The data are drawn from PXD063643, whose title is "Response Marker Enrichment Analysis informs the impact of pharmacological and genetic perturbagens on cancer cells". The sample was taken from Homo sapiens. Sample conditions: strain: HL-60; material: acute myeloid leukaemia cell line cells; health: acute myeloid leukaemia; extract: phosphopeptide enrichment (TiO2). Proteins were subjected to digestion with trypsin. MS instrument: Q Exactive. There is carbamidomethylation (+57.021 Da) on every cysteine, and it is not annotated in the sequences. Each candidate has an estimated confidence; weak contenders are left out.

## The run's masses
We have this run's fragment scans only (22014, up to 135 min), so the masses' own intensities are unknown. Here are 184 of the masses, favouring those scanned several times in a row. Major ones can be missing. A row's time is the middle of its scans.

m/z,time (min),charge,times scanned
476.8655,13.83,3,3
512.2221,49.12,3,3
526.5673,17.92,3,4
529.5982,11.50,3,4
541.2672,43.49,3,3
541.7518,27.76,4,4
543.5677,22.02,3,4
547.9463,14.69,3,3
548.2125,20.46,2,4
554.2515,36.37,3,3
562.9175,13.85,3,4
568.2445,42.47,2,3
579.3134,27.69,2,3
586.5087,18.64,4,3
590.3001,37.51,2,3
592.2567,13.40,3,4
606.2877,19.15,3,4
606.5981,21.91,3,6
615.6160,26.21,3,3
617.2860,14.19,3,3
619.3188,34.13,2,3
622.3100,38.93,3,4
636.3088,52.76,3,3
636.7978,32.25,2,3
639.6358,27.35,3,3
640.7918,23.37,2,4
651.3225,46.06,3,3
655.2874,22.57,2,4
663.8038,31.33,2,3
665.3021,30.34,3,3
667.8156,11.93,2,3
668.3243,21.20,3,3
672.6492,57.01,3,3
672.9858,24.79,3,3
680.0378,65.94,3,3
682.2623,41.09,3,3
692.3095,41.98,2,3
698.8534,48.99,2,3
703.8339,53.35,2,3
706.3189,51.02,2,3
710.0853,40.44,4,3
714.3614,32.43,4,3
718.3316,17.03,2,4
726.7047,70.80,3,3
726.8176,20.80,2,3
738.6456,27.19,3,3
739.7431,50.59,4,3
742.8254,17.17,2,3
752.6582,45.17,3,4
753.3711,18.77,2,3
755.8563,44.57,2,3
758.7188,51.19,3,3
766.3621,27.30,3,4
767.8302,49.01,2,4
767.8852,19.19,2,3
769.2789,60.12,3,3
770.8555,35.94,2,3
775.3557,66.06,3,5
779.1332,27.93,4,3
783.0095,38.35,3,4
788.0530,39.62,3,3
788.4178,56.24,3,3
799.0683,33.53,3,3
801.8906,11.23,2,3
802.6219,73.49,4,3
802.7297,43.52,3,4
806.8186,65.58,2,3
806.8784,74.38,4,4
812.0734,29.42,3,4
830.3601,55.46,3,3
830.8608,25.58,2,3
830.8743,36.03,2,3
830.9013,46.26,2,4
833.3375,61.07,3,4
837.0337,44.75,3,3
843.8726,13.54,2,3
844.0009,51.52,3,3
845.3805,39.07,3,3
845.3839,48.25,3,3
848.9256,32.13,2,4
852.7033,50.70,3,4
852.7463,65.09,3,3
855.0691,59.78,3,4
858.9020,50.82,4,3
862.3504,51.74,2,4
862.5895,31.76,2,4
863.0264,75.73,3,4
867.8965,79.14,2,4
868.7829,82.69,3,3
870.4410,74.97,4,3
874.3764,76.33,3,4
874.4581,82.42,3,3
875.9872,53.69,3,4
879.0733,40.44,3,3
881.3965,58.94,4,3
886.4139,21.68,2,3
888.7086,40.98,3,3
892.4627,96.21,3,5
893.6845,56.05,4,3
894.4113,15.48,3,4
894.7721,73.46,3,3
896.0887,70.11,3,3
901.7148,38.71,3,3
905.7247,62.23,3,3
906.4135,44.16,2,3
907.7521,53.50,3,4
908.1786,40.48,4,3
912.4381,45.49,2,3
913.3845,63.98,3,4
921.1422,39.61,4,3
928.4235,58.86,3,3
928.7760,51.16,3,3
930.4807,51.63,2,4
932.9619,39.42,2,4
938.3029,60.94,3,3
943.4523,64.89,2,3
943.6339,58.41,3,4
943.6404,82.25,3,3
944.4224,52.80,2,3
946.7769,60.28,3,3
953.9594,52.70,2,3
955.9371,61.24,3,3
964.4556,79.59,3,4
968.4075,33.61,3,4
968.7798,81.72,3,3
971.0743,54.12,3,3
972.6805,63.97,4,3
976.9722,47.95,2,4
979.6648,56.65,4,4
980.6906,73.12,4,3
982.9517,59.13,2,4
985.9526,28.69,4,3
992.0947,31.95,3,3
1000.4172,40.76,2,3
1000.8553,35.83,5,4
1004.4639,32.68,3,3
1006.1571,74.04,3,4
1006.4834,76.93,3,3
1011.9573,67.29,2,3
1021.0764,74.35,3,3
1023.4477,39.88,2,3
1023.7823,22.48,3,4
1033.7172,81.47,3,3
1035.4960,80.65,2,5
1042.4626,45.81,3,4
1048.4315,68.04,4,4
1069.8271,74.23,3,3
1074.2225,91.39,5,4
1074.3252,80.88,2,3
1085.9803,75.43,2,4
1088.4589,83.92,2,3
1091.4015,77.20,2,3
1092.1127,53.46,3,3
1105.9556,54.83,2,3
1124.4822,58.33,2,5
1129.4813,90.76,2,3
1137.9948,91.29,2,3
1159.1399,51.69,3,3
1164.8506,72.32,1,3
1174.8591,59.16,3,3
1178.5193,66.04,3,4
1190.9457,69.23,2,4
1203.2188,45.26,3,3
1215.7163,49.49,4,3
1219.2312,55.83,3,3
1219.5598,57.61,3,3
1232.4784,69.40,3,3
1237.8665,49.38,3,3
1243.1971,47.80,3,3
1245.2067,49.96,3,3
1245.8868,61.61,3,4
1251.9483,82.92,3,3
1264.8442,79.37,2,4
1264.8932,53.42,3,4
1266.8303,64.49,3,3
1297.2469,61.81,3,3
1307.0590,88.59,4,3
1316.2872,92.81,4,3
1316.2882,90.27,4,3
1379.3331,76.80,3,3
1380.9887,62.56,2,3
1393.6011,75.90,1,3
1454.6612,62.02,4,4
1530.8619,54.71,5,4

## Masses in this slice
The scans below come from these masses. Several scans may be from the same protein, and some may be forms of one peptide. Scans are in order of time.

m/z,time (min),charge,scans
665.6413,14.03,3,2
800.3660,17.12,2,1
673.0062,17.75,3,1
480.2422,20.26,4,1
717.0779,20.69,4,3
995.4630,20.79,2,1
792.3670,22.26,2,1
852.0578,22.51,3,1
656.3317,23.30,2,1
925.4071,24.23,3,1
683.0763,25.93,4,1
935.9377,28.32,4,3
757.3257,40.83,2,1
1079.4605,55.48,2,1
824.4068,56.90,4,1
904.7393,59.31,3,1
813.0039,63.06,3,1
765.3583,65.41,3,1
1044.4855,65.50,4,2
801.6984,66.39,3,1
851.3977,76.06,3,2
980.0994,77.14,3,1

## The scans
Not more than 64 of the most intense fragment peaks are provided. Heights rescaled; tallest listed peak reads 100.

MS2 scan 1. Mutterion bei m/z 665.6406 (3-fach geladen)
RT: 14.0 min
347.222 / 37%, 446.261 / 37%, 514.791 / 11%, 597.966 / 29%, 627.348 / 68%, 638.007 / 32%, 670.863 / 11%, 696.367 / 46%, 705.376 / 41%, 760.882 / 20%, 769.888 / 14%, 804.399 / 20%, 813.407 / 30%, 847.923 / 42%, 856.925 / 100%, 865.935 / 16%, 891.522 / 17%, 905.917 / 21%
Peaks accounted for: {"y8": 891.522, "y8++": 446.261, "y9++": 514.791, "y11++": 627.348, "y12++": 670.863, "y16++": 905.917, "y13-H3PO4++": 705.376, "y15-H3PO4++": 813.407, "y16-H3PO4++": 856.925}
Best match: SPSSES(+79.97)SPQHPTPPARPR
Match confidence: 70%
Also possible: SPSSESS(+79.97)PQHPTPPARPR - 20%
These differ only in where the modification sits.
From: Dual specificity mitogen-activated protein kinase kinase 7 (MAP2K7, O14733)

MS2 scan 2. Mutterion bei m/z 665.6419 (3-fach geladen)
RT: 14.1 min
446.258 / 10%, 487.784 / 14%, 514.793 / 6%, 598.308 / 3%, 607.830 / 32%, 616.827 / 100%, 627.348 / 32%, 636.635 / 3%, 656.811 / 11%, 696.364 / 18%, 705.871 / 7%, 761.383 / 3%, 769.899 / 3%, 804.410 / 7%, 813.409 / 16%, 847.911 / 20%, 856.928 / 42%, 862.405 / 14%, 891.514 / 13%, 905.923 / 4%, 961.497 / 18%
Peaks accounted for: {"y8": 891.514, "y8++": 446.258, "y9++": 514.793, "y11++": 627.348, "y15++": 862.405, "y16++": 905.923, "y17+++": 636.635, "y14-H3PO4++": 769.899, "y15-H3PO4++": 813.409, "y16-H3PO4++": 856.928}
Best match: SPSSESS(+79.97)PQHPTPPARPR
Match confidence: 65%
Also possible: SPSSES(+79.97)SPQHPTPPARPR - 20%
These differ only in where the modification sits.
From: Dual specificity mitogen-activated protein kinase kinase 7 (MAP2K7, O14733)

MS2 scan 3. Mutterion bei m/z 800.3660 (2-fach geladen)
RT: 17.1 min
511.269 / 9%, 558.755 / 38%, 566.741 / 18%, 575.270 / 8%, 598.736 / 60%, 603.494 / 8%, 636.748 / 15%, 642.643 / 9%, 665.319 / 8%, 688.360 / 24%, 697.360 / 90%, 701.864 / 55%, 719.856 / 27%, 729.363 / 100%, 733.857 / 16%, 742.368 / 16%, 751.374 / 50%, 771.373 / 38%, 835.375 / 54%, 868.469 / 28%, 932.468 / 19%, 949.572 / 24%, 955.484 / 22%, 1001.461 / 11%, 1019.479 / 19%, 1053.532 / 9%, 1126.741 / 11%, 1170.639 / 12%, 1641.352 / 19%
Peaks accounted for: {"y5": 575.270, "y8": 932.468, "y8-CH4SO": 868.469, "parent-H3PO4++": 751.374}
Best match: TSPSKS(+79.97)PFLHSGM(+15.99)K
Match confidence: 30%
Also possible: TS(+79.97)PSKSPFLHSGM(+15.99)K - 15%; TSPS(+79.97)KSPFLHSGM(+15.99)K - 10%; T(+79.97)SPSKSPFLHSGM(+15.99)K - 10%
These differ only in where the modification sits.
From: AT-rich interactive domain-containing protein 1A (ARID1A, O14497), if the peptide is right

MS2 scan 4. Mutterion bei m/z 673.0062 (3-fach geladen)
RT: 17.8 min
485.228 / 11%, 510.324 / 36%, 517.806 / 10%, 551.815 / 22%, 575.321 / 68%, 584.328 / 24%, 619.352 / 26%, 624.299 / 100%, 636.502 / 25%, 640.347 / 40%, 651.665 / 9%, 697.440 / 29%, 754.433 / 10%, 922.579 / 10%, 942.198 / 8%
Peaks accounted for: {"y6": 697.440, "y8": 922.579, "y9++": 510.324, "parent-H3PO4+++": 640.347}
Best match: RVGM(+15.99)ADANS(+79.97)PPKPLSKPR
Match confidence: 60%
From: DNA (cytosine-5)-methyltransferase 1 (DNMT1, P26358), if the peptide is right

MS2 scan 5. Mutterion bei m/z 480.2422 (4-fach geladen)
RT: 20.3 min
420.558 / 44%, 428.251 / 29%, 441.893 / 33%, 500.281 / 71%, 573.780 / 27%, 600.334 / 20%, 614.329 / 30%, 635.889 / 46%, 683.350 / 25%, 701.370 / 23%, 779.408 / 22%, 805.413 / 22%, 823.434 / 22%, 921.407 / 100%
Peaks accounted for: {"y4": 428.251, "y8": 921.407, "y10++": 573.780, "b6": 614.329, "b7": 701.370, "y8-H3PO4": 823.434, "b7-H2O": 683.350}
Best match: SGPKPFSAPKPQTS(+79.97)PSPK
Match confidence: 70%
Also possible: SGPKPFSAPKPQT(+79.97)SPSPK - 15%
These differ only in where the modification sits.
From: Adenylyl cyclase-associated protein 1 (CAP1, Q01518)

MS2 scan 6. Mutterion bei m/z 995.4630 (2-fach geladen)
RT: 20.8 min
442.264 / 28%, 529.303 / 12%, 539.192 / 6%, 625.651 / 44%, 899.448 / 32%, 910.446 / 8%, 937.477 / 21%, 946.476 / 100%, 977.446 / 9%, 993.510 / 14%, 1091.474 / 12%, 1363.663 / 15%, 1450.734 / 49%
Peaks accounted for: {"y4": 442.264, "y5": 529.303, "y9": 899.448, "b4": 539.192, "b10": 1091.474, "b10-H3PO4": 993.510, "b14-H3PO4": 1363.663, "parent-H3PO4++": 946.476}
Best match: RS(+79.97)SQPSPTAVPASDSPPTK
Match confidence: 25%
Also possible: RSS(+79.97)QPSPTAVPASDSPPTK - 20%; RSSQPS(+79.97)PTAVPASDSPPTK - 15%
These differ only in where the modification sits.
From: MAP7 domain-containing protein 1 (MAP7D1, Q3KQU3), if the peptide is right

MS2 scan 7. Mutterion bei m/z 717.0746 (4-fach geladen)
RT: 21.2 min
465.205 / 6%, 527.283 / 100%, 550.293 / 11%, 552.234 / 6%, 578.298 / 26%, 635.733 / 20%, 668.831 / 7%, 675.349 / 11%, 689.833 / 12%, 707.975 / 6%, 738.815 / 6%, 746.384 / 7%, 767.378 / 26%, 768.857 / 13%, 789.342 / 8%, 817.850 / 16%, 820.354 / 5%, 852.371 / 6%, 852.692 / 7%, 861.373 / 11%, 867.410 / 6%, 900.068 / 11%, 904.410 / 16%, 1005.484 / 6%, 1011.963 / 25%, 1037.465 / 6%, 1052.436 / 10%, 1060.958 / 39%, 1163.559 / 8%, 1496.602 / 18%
Peaks accounted for: {"y11++": 552.234, "y16++": 738.815, "y17++": 789.342, "y18++": 817.850, "y19++": 861.373, "y24++": 1060.958, "b17++": 767.378, "y11-H3PO4": 1005.484, "y13-H3PO4": 1163.559, "y16-H3PO4++": 689.833, "y18-H3PO4++": 768.857, "y19-H2O++": 852.371, "y24-H3PO4++": 1011.963, "y24-NH3++": 1052.436}
Best match: APPQTHLPSGASSGTGSASATHGGGS(+79.97)PPGTR
Match confidence: 80%
Also possible: APPQTHLPSGASSGTGSASATHGGGSPPGT(+79.97)R - 5%
These differ only in where the modification sits.
From: Large proline-rich protein BAG6 (BAG6, P46379)

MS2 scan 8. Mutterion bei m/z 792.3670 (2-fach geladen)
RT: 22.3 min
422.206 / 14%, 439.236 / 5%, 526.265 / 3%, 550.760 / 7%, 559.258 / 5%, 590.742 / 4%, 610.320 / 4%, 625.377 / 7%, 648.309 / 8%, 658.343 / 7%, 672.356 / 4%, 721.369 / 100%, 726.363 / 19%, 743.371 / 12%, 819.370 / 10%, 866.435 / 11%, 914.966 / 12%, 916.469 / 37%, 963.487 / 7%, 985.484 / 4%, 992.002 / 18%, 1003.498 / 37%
Peaks accounted for: {"y4": 422.206, "y5": 559.258, "y6": 672.356, "y8": 916.469, "y9": 1003.498, "y12++": 658.343, "y9-H2O": 985.484, "parent-H3PO4++": 743.371}
Best match: TS(+79.97)PSKSPFLHSGMK
Match confidence: 75%
Also possible: T(+79.97)SPSKSPFLHSGMK - 15%
These differ only in where the modification sits.
From: AT-rich interactive domain-containing protein 1A (ARID1A, O14497)

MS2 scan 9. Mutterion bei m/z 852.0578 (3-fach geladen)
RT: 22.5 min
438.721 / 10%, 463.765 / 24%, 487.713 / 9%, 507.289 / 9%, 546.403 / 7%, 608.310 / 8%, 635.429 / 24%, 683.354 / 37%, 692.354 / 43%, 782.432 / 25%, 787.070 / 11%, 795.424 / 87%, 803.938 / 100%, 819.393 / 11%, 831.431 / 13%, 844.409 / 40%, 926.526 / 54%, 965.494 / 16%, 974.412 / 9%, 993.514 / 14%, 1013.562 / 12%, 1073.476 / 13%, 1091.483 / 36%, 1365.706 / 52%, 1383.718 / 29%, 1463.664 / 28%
Peaks accounted for: {"y8": 926.526, "y8++": 463.765, "y9": 1013.562, "y9++": 507.289, "y13": 1463.664, "b10": 1091.483, "y13-H3PO4": 1365.706, "y13-H3PO4++": 683.354, "b9-H2O": 974.412, "b9-H2O++": 487.713, "b10-H3PO4": 993.514, "b10-H2O": 1073.476, "parent-H3PO4+++": 819.393}
Best match: RSSQPS(+79.97)PTAVPAS(+79.97)DSPPTKQEVK
Match confidence: 20%
Also possible: RSSQPS(+79.97)PTAVPASDS(+79.97)PPTKQEVK - 10%
These differ only in where the modification sits.
From: MAP7 domain-containing protein 1 (MAP7D1, Q3KQU3), if the peptide is right

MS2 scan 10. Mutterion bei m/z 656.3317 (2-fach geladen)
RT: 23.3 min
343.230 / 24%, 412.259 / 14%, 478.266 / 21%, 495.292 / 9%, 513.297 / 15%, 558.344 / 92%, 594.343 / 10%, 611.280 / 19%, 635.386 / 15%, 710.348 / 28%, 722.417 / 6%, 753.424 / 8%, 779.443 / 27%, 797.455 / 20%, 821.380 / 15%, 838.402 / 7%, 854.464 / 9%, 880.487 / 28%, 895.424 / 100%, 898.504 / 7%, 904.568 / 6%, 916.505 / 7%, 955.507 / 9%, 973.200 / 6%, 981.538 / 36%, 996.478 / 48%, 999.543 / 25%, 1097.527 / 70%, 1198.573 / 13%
Peaks accounted for: {"y3": 343.230, "y5": 611.280, "y6": 710.348, "y7": 838.402, "y8": 895.424, "y9": 996.478, "y10": 1097.527, "y11": 1198.573, "y4-H3PO4": 412.259, "y5-H3PO4": 513.297, "y7-NH3": 821.380, "y8-H3PO4": 797.455, "y9-H3PO4": 898.504, "y10-H3PO4": 999.543}
Best match: LTTTGQVTS(+79.97)PVK
Match confidence: 95%
From: DNA ligase 3 (LIG3, P49916)

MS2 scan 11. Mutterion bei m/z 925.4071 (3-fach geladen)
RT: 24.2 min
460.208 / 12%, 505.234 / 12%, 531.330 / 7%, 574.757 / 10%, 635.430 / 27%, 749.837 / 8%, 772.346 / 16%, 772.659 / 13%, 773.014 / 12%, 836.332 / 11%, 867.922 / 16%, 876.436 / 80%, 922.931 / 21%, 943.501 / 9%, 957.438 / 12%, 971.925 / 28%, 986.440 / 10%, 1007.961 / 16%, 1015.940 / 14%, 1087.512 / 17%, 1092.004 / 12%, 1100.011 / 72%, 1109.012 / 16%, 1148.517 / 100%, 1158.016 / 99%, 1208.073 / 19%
Peaks accounted for: {"y4": 505.234, "y7": 836.332, "y10": 1148.517, "y10++": 574.757, "y17++": 971.925, "y21++": 1158.016, "b5": 460.208, "y17-H3PO4++": 922.931, "y21-H3PO4++": 1109.012}
Best match: LSSGDPSTSPSLSQTT(+79.97)PSKDTDDQSR
Match confidence: 30%
Also possible: LSSGDPSTSPSLS(+79.97)QTTPSKDTDDQSR - 10%; LSSGDPSTSPS(+79.97)LSQTTPSKDTDDQSR - 10%; LSSGDPSTSPSLSQT(+79.97)TPSKDTDDQSR - 5%
These differ only in where the modification sits.
From: Protein phosphatase EYA3 (EYA3, Q99504), if the peptide is right

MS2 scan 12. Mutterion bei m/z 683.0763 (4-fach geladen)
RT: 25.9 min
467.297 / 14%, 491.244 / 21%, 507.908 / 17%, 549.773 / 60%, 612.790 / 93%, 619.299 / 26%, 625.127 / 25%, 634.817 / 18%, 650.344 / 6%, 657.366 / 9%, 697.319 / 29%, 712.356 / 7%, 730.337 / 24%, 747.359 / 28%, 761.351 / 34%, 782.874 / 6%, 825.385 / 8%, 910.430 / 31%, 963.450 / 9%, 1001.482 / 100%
Peaks accounted for: {"y5": 491.244, "y6": 619.299, "y7": 747.359, "y8": 910.430, "y17++": 963.450, "y7-NH3": 730.337, "int PALGK": 467.297}
Best match: AVPALGKS(+79.97)PPHHSGFQQYQQADASK
Match confidence: 55%
From: Nonsense-mediated mRNA decay factor SMG7 (SMG7, Q92540), if the peptide is right

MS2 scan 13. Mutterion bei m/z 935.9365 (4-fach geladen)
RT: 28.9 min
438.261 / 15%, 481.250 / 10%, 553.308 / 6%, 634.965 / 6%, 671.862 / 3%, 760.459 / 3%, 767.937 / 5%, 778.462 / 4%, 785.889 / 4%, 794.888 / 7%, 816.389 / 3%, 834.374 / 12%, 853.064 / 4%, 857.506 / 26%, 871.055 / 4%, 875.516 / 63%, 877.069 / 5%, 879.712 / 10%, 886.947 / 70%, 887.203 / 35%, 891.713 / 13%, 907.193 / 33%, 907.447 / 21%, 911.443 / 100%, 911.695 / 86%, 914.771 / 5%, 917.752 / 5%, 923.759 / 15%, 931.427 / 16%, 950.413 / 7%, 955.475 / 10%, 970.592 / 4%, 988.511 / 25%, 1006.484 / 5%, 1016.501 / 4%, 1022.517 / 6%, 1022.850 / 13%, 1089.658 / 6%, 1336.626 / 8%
Peaks accounted for: {"y5": 553.308, "y7": 778.462, "y8": 875.516, "y8++": 438.261, "y10": 1089.658, "y15++": 767.937, "y19++": 988.511, "y28+++": 1022.517, "y7-H2O": 760.459, "y8-H2O": 857.506, "y9-H2O": 970.592, "b5-H3PO4": 481.250, "b15-H3PO4++": 834.374, "parent-H3PO4++++": 911.443, "parent-H2O++++": 931.427, "parent-H3PO4++++ iso1": 911.695, "y28+++ iso1": 1022.850}
Best match: ARPSS(+79.97)PSTSWHRPAS(+79.97)PCPSPGPGHTLPPKPPSPR
Match confidence: 20%
Also possible: ARPS(+79.97)SPSTSWHRPAS(+79.97)PCPSPGPGHTLPPKPPSPR - 5%; ARPSS(+79.97)PS(+79.97)TSWHRPASPCPSPGPGHTLPPKPPSPR - 5%; ARPSS(+79.97)PSTS(+79.97)WHRPASPCPSPGPGHTLPPKPPSPR - 5%
These differ only in where the modification sits.
From: MAP7 domain-containing protein 1 (MAP7D1, Q3KQU3), if the peptide is right

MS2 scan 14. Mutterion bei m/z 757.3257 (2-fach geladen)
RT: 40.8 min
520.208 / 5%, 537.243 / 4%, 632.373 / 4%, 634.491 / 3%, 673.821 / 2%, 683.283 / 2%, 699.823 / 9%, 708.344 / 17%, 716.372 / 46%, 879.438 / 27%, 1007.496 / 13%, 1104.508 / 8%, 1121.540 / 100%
Peaks accounted for: {"y6": 716.372, "y7": 879.438, "y8": 1007.496, "y9": 1121.540, "y11++": 673.821, "y9-NH3": 1104.508, "b5-H3PO4": 537.243, "parent-H3PO4++": 708.344}
Best match: S(+79.97)PQNQYPAELMR
Match confidence: 90%
From: DNA replication licensing factor MCM7 (MCM7, P33993)

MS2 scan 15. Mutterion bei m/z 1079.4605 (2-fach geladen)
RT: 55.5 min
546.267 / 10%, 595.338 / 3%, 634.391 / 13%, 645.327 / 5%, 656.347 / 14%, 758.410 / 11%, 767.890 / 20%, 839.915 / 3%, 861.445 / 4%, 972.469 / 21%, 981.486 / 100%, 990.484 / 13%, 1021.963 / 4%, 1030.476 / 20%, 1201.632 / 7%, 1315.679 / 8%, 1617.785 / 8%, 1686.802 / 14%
Peaks accounted for: {"y4": 546.267, "y5": 645.327, "y6": 758.410, "y10-H3PO4": 1201.632, "y11-H3PO4": 1315.679, "y14-H3PO4": 1617.785, "parent-H3PO4++": 1030.476}
Best match: KFS(+79.97)AACNFS(+79.97)NILVNQER
Match confidence: 90%
From: Endonuclease/exonuclease/phosphatase family domain-containing protein 1 (EEPD1, Q7L9B9)

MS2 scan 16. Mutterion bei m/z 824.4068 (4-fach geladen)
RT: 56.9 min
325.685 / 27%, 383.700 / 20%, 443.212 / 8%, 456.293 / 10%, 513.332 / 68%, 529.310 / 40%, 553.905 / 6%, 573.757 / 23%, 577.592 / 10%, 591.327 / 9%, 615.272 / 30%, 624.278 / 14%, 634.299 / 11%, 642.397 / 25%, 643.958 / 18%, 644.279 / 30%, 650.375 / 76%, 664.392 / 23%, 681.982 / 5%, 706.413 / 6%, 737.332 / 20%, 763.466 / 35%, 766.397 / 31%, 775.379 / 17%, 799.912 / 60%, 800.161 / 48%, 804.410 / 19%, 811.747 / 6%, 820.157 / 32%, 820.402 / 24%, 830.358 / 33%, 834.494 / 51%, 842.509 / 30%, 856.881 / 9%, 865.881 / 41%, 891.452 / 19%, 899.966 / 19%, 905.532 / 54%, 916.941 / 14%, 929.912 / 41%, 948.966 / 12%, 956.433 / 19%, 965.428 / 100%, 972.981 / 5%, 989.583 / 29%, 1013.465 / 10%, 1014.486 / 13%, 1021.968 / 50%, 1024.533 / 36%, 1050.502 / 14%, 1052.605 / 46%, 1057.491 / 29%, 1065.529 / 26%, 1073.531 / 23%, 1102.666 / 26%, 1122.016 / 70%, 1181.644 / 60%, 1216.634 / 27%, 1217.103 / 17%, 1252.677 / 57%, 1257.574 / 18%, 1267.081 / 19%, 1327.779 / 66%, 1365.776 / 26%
Peaks accounted for: {"y4": 456.293, "y6": 650.375, "y6++": 325.685, "y7": 763.466, "y8": 834.494, "y9": 905.532, "y10": 1052.605, "y11": 1181.644, "y11++": 591.327, "y12": 1252.677, "y13": 1365.776, "y20++": 1024.533, "y29+++": 1014.486, "b10++": 573.757, "b11++": 624.278, "b13++": 737.332, "b15++": 830.358, "b15+++": 553.905, "b16++": 865.881, "b16+++": 577.592, "b17++": 929.912, "b18++": 965.428, "b18+++": 643.958, "b19++": 1021.968, "b20++": 1057.491, "b21++": 1122.016, "b7-H3PO4": 766.397, "b7-H3PO4++": 383.700, "b11-H2O++": 615.272, "b16-H2O++": 856.881, "b18-H2O++": 956.433, "b19-H3PO4++": 972.981, "b19-NH3++": 1013.465, "b24-H2O++": 1257.574, "parent-H3PO4++++": 799.912, "parent-NH3++++": 820.157, "parent-H3PO4++++ iso1": 800.161, "parent-NH3++++ iso1": 820.402}
Best match: RPAERSS(+79.97)PGQTPEEGAQALAEFAALHGPALR
Match confidence: 75%
Also possible: RPAERS(+79.97)SPGQTPEEGAQALAEFAALHGPALR - 20%
These differ only in where the modification sits.
From: Tubulin--tyrosine ligase-like protein 12 (TTLL12, Q14166)

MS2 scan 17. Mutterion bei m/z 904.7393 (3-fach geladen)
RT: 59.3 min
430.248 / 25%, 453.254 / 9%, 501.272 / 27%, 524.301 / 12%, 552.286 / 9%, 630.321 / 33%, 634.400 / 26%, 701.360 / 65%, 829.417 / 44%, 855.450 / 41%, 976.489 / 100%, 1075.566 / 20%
Peaks accounted for: {"y4": 430.248, "y5": 501.272, "y6": 630.321, "y7": 701.360, "y8": 829.417, "y9": 976.489, "y10": 1075.566, "b6-H3PO4": 552.286}
Best match: S(+79.97)NSAPLIHGLSDTS(+79.97)PVFQAEAPSAR
Match confidence: 25%
Also possible: SNS(+79.97)APLIHGLSDTS(+79.97)PVFQAEAPSAR - 20%; SNSAPLIHGLSDT(+79.97)S(+79.97)PVFQAEAPSAR - 10%; SNSAPLIHGLS(+79.97)DTS(+79.97)PVFQAEAPSAR - 10%
These differ only in where the modification sits.
From: PPP2R1A-PPP2R2A-interacting phosphatase regulator 1 (PABIR1, Q96E09), if the peptide is right

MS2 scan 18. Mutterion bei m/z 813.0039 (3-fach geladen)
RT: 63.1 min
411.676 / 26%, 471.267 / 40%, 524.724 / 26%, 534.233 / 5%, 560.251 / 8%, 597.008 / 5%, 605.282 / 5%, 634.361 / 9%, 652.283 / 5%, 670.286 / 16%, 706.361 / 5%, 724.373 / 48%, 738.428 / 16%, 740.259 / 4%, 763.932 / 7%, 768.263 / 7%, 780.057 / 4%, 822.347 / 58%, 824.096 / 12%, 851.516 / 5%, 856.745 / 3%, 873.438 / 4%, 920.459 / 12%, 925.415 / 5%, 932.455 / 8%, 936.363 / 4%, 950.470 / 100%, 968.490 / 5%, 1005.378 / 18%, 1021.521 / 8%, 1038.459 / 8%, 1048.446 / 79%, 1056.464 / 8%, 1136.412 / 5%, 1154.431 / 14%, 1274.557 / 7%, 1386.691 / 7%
Peaks accounted for: {"y5": 471.267, "y8": 822.347, "y8++": 411.676, "y10": 1048.446, "y10++": 524.724, "y11++": 560.251, "b7": 768.263, "b9": 936.363, "y8-H3PO4": 724.373, "y10-H3PO4": 950.470, "y11-H3PO4": 1021.521, "b7-H3PO4": 670.286, "b10-H3PO4": 925.415, "b10-H2O": 1005.378}
Best match: SAMDS(+79.97)PVPASM(+15.99)FAPEPSS(+79.97)PGAAR at M+1
Match confidence: 70%
Also possible: SAMDS(+79.97)PVPASM(+15.99)FAPEPS(+79.97)SPGAAR at M+1 - 10%; S(+79.97)AMDSPVPASM(+15.99)FAPEPSS(+79.97)PGAAR at M+1 - 10%
These differ only in where the modification sits.
From: GTP-binding protein 1 (GTPBP1, O00178)

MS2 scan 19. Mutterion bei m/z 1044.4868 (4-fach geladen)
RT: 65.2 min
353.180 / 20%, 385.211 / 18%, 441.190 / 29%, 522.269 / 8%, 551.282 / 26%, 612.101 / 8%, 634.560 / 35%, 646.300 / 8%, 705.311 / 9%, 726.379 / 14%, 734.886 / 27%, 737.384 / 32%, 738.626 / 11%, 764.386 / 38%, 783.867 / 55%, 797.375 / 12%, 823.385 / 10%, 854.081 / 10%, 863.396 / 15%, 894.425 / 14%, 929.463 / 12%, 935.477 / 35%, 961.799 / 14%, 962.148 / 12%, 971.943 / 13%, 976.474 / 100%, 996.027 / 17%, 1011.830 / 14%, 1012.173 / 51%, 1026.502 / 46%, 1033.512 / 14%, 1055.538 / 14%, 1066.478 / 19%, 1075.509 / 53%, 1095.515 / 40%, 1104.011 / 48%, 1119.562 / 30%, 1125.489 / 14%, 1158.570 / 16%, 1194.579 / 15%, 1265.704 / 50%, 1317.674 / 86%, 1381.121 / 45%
Peaks accounted for: {"y6": 764.386, "y8": 976.474, "y13++": 783.867, "y24++": 1381.121, "b4": 385.211, "b8": 737.384, "b10": 935.477, "b12": 1119.562, "b14": 1317.674, "y10-H3PO4": 1158.570, "y13-H3PO4++": 734.886, "y19-H3PO4++": 1075.509, "y20-H3PO4++": 1104.011, "b6-H2O": 551.282, "int APSP": 353.180}
Best match: LAEAPSPAPTPSPTPVEDLGPQTSTS(+79.97)PGRLS(+79.97)PDFAEELR
Match confidence: 45%
Also possible: LAEAPSPAPTPSPTPVEDLGPQTS(+79.97)TSPGRLS(+79.97)PDFAEELR - 25%; LAEAPSPAPTPSPTPVEDLGPQT(+79.97)STSPGRLS(+79.97)PDFAEELR - 15%; LAEAPSPAPTPSPTPVEDLGPQTST(+79.97)SPGRLS(+79.97)PDFAEELR - 5%
These differ only in where the modification sits.
From: a variant or close relative of Protein scribble homolog (SCRIB, Q14160)

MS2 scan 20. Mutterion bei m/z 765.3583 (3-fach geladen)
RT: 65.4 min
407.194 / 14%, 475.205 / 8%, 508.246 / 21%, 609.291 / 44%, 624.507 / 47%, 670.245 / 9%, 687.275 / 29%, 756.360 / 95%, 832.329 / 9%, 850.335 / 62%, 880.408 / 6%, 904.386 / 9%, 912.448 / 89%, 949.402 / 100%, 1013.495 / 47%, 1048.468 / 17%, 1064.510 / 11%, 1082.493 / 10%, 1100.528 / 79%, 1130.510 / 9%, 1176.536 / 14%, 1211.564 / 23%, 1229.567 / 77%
Peaks accounted for: none made
Best match: unknown

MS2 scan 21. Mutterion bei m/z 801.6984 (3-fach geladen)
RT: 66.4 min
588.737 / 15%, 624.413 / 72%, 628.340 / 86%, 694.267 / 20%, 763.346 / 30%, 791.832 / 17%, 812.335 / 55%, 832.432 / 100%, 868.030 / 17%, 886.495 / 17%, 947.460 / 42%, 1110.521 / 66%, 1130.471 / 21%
Peaks accounted for: {"y6": 628.340, "y8": 832.432, "y9": 947.460, "y10": 1110.521}
Best match: SLS(+79.97)PVFNHTMVYDGFGPADLR
Match confidence: 40%
Also possible: S(+79.97)LSPVFNHTMVYDGFGPADLR - 10%; SLSPVFNHT(+79.97)MVYDGFGPADLR - 5%
These differ only in where the modification sits.
From: Synaptotagmin-like protein 1 (SYTL1, Q8IYJ3), if the peptide is right

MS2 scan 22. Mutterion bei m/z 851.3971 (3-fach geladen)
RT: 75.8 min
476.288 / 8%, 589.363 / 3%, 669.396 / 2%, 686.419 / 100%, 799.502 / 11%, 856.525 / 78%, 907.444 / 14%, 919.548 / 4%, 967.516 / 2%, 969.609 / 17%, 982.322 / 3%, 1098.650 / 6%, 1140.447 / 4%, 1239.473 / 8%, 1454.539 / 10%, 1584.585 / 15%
Peaks accounted for: {"y5": 589.363, "y6": 686.419, "y7": 799.502, "y8": 856.525, "y9": 969.609, "y10": 1098.650, "b13": 1454.539, "y6-NH3": 669.396}
Best match: VFPEPTES(+79.97)GDEGEELGLPLLSTR
Match confidence: 55%
Also possible: VFPEPT(+79.97)ESGDEGEELGLPLLSTR - 35%
These differ only in where the modification sits.
From: Telomerase Cajal body protein 1 (WRAP53, Q9BUR4)

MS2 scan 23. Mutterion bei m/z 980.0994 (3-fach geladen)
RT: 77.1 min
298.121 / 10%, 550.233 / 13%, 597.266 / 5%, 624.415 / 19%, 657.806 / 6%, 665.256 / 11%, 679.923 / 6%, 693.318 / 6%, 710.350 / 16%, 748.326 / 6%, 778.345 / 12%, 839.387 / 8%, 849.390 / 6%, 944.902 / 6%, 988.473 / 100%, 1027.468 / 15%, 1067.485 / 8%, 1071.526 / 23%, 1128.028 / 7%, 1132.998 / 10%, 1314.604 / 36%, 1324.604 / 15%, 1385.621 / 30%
Peaks accounted for: {"y4": 550.233, "y5": 665.256, "y6": 778.345, "y8": 988.473, "b6": 597.266, "b7": 710.350, "b8": 839.387, "b10": 1027.468, "y9-H3PO4": 1071.526, "y12-H3PO4": 1314.604, "y12-H3PO4++": 657.806, "y13-H3PO4": 1385.621, "y13-H3PO4++": 693.318, "b13-H2O": 1324.604}
Best match: PSPSPMIESTPMSIAGDAT(+79.97)PLLDEMDR
Match confidence: 90%
From: Transcription elongation factor SPT6 (SUPT6H, Q7KZ85)

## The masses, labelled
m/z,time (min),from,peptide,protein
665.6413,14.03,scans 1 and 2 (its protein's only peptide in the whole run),SPSSES(+79.97)SPQHPTPPARPR (site uncertain),MAP2K7 (rests on one peptide)
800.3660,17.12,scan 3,TSPSKS(+79.97)PFLHSGM(+15.99)K (only a guess),"ARID1A, if the peptide is right"
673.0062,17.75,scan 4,RVGM(+15.99)ADANS(+79.97)PPKPLSKPR (uncertain),"DNMT1, if the peptide is right"
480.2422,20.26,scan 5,SGPKPFSAPKPQTS(+79.97)PSPK (site uncertain),CAP1
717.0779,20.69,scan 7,APPQTHLPSGASSGTGSASATHGGGS(+79.97)PPGTR (site uncertain),BAG6
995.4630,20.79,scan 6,RS(+79.97)SQPSPTAVPASDSPPTK (only a guess),"MAP7D1, if the peptide is right"
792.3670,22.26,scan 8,TS(+79.97)PSKSPFLHSGMK (site uncertain),ARID1A
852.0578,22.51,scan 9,RSSQPS(+79.97)PTAVPAS(+79.97)DSPPTKQEVK (only a guess),"MAP7D1, if the peptide is right"
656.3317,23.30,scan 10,LTTTGQVTS(+79.97)PVK,LIG3
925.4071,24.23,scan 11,LSSGDPSTSPSLSQTT(+79.97)PSKDTDDQSR (only a guess),"EYA3, if the peptide is right"
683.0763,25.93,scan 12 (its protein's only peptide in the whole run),AVPALGKS(+79.97)PPHHSGFQQYQQADASK (uncertain),"SMG7, if the peptide is right (rests on one peptide)"
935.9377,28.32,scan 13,ARPSS(+79.97)PSTSWHRPAS(+79.97)PCPSPGPGHTLPPKPPSPR (only a guess),"MAP7D1, if the peptide is right"
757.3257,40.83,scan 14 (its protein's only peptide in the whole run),S(+79.97)PQNQYPAELMR,MCM7 (rests on one peptide)
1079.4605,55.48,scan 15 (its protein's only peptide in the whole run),KFS(+79.97)AACNFS(+79.97)NILVNQER,EEPD1 (rests on one peptide)
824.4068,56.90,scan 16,RPAERSS(+79.97)PGQTPEEGAQALAEFAALHGPALR (site uncertain),TTLL12
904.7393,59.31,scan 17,S(+79.97)NSAPLIHGLSDTS(+79.97)PVFQAEAPSAR (only a guess),"PABIR1, if the peptide is right"
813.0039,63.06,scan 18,SAMDS(+79.97)PVPASM(+15.99)FAPEPSS(+79.97)PGAAR at M+1 (site uncertain),GTPBP1
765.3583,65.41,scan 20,unknown,-
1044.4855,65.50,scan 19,LAEAPSPAPTPSPTPVEDLGPQTSTS(+79.97)PGRLS(+79.97)PDFAEELR (site uncertain),a variant or close relative of SCRIB
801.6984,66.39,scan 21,SLS(+79.97)PVFNHTMVYDGFGPADLR (only a guess),"SYTL1, if the peptide is right"
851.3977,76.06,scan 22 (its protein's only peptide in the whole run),VFPEPTES(+79.97)GDEGEELGLPLLSTR (site uncertain),WRAP53 (rests on one peptide)
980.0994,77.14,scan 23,PSPSPMIESTPMSIAGDAT(+79.97)PLLDEMDR,SUPT6H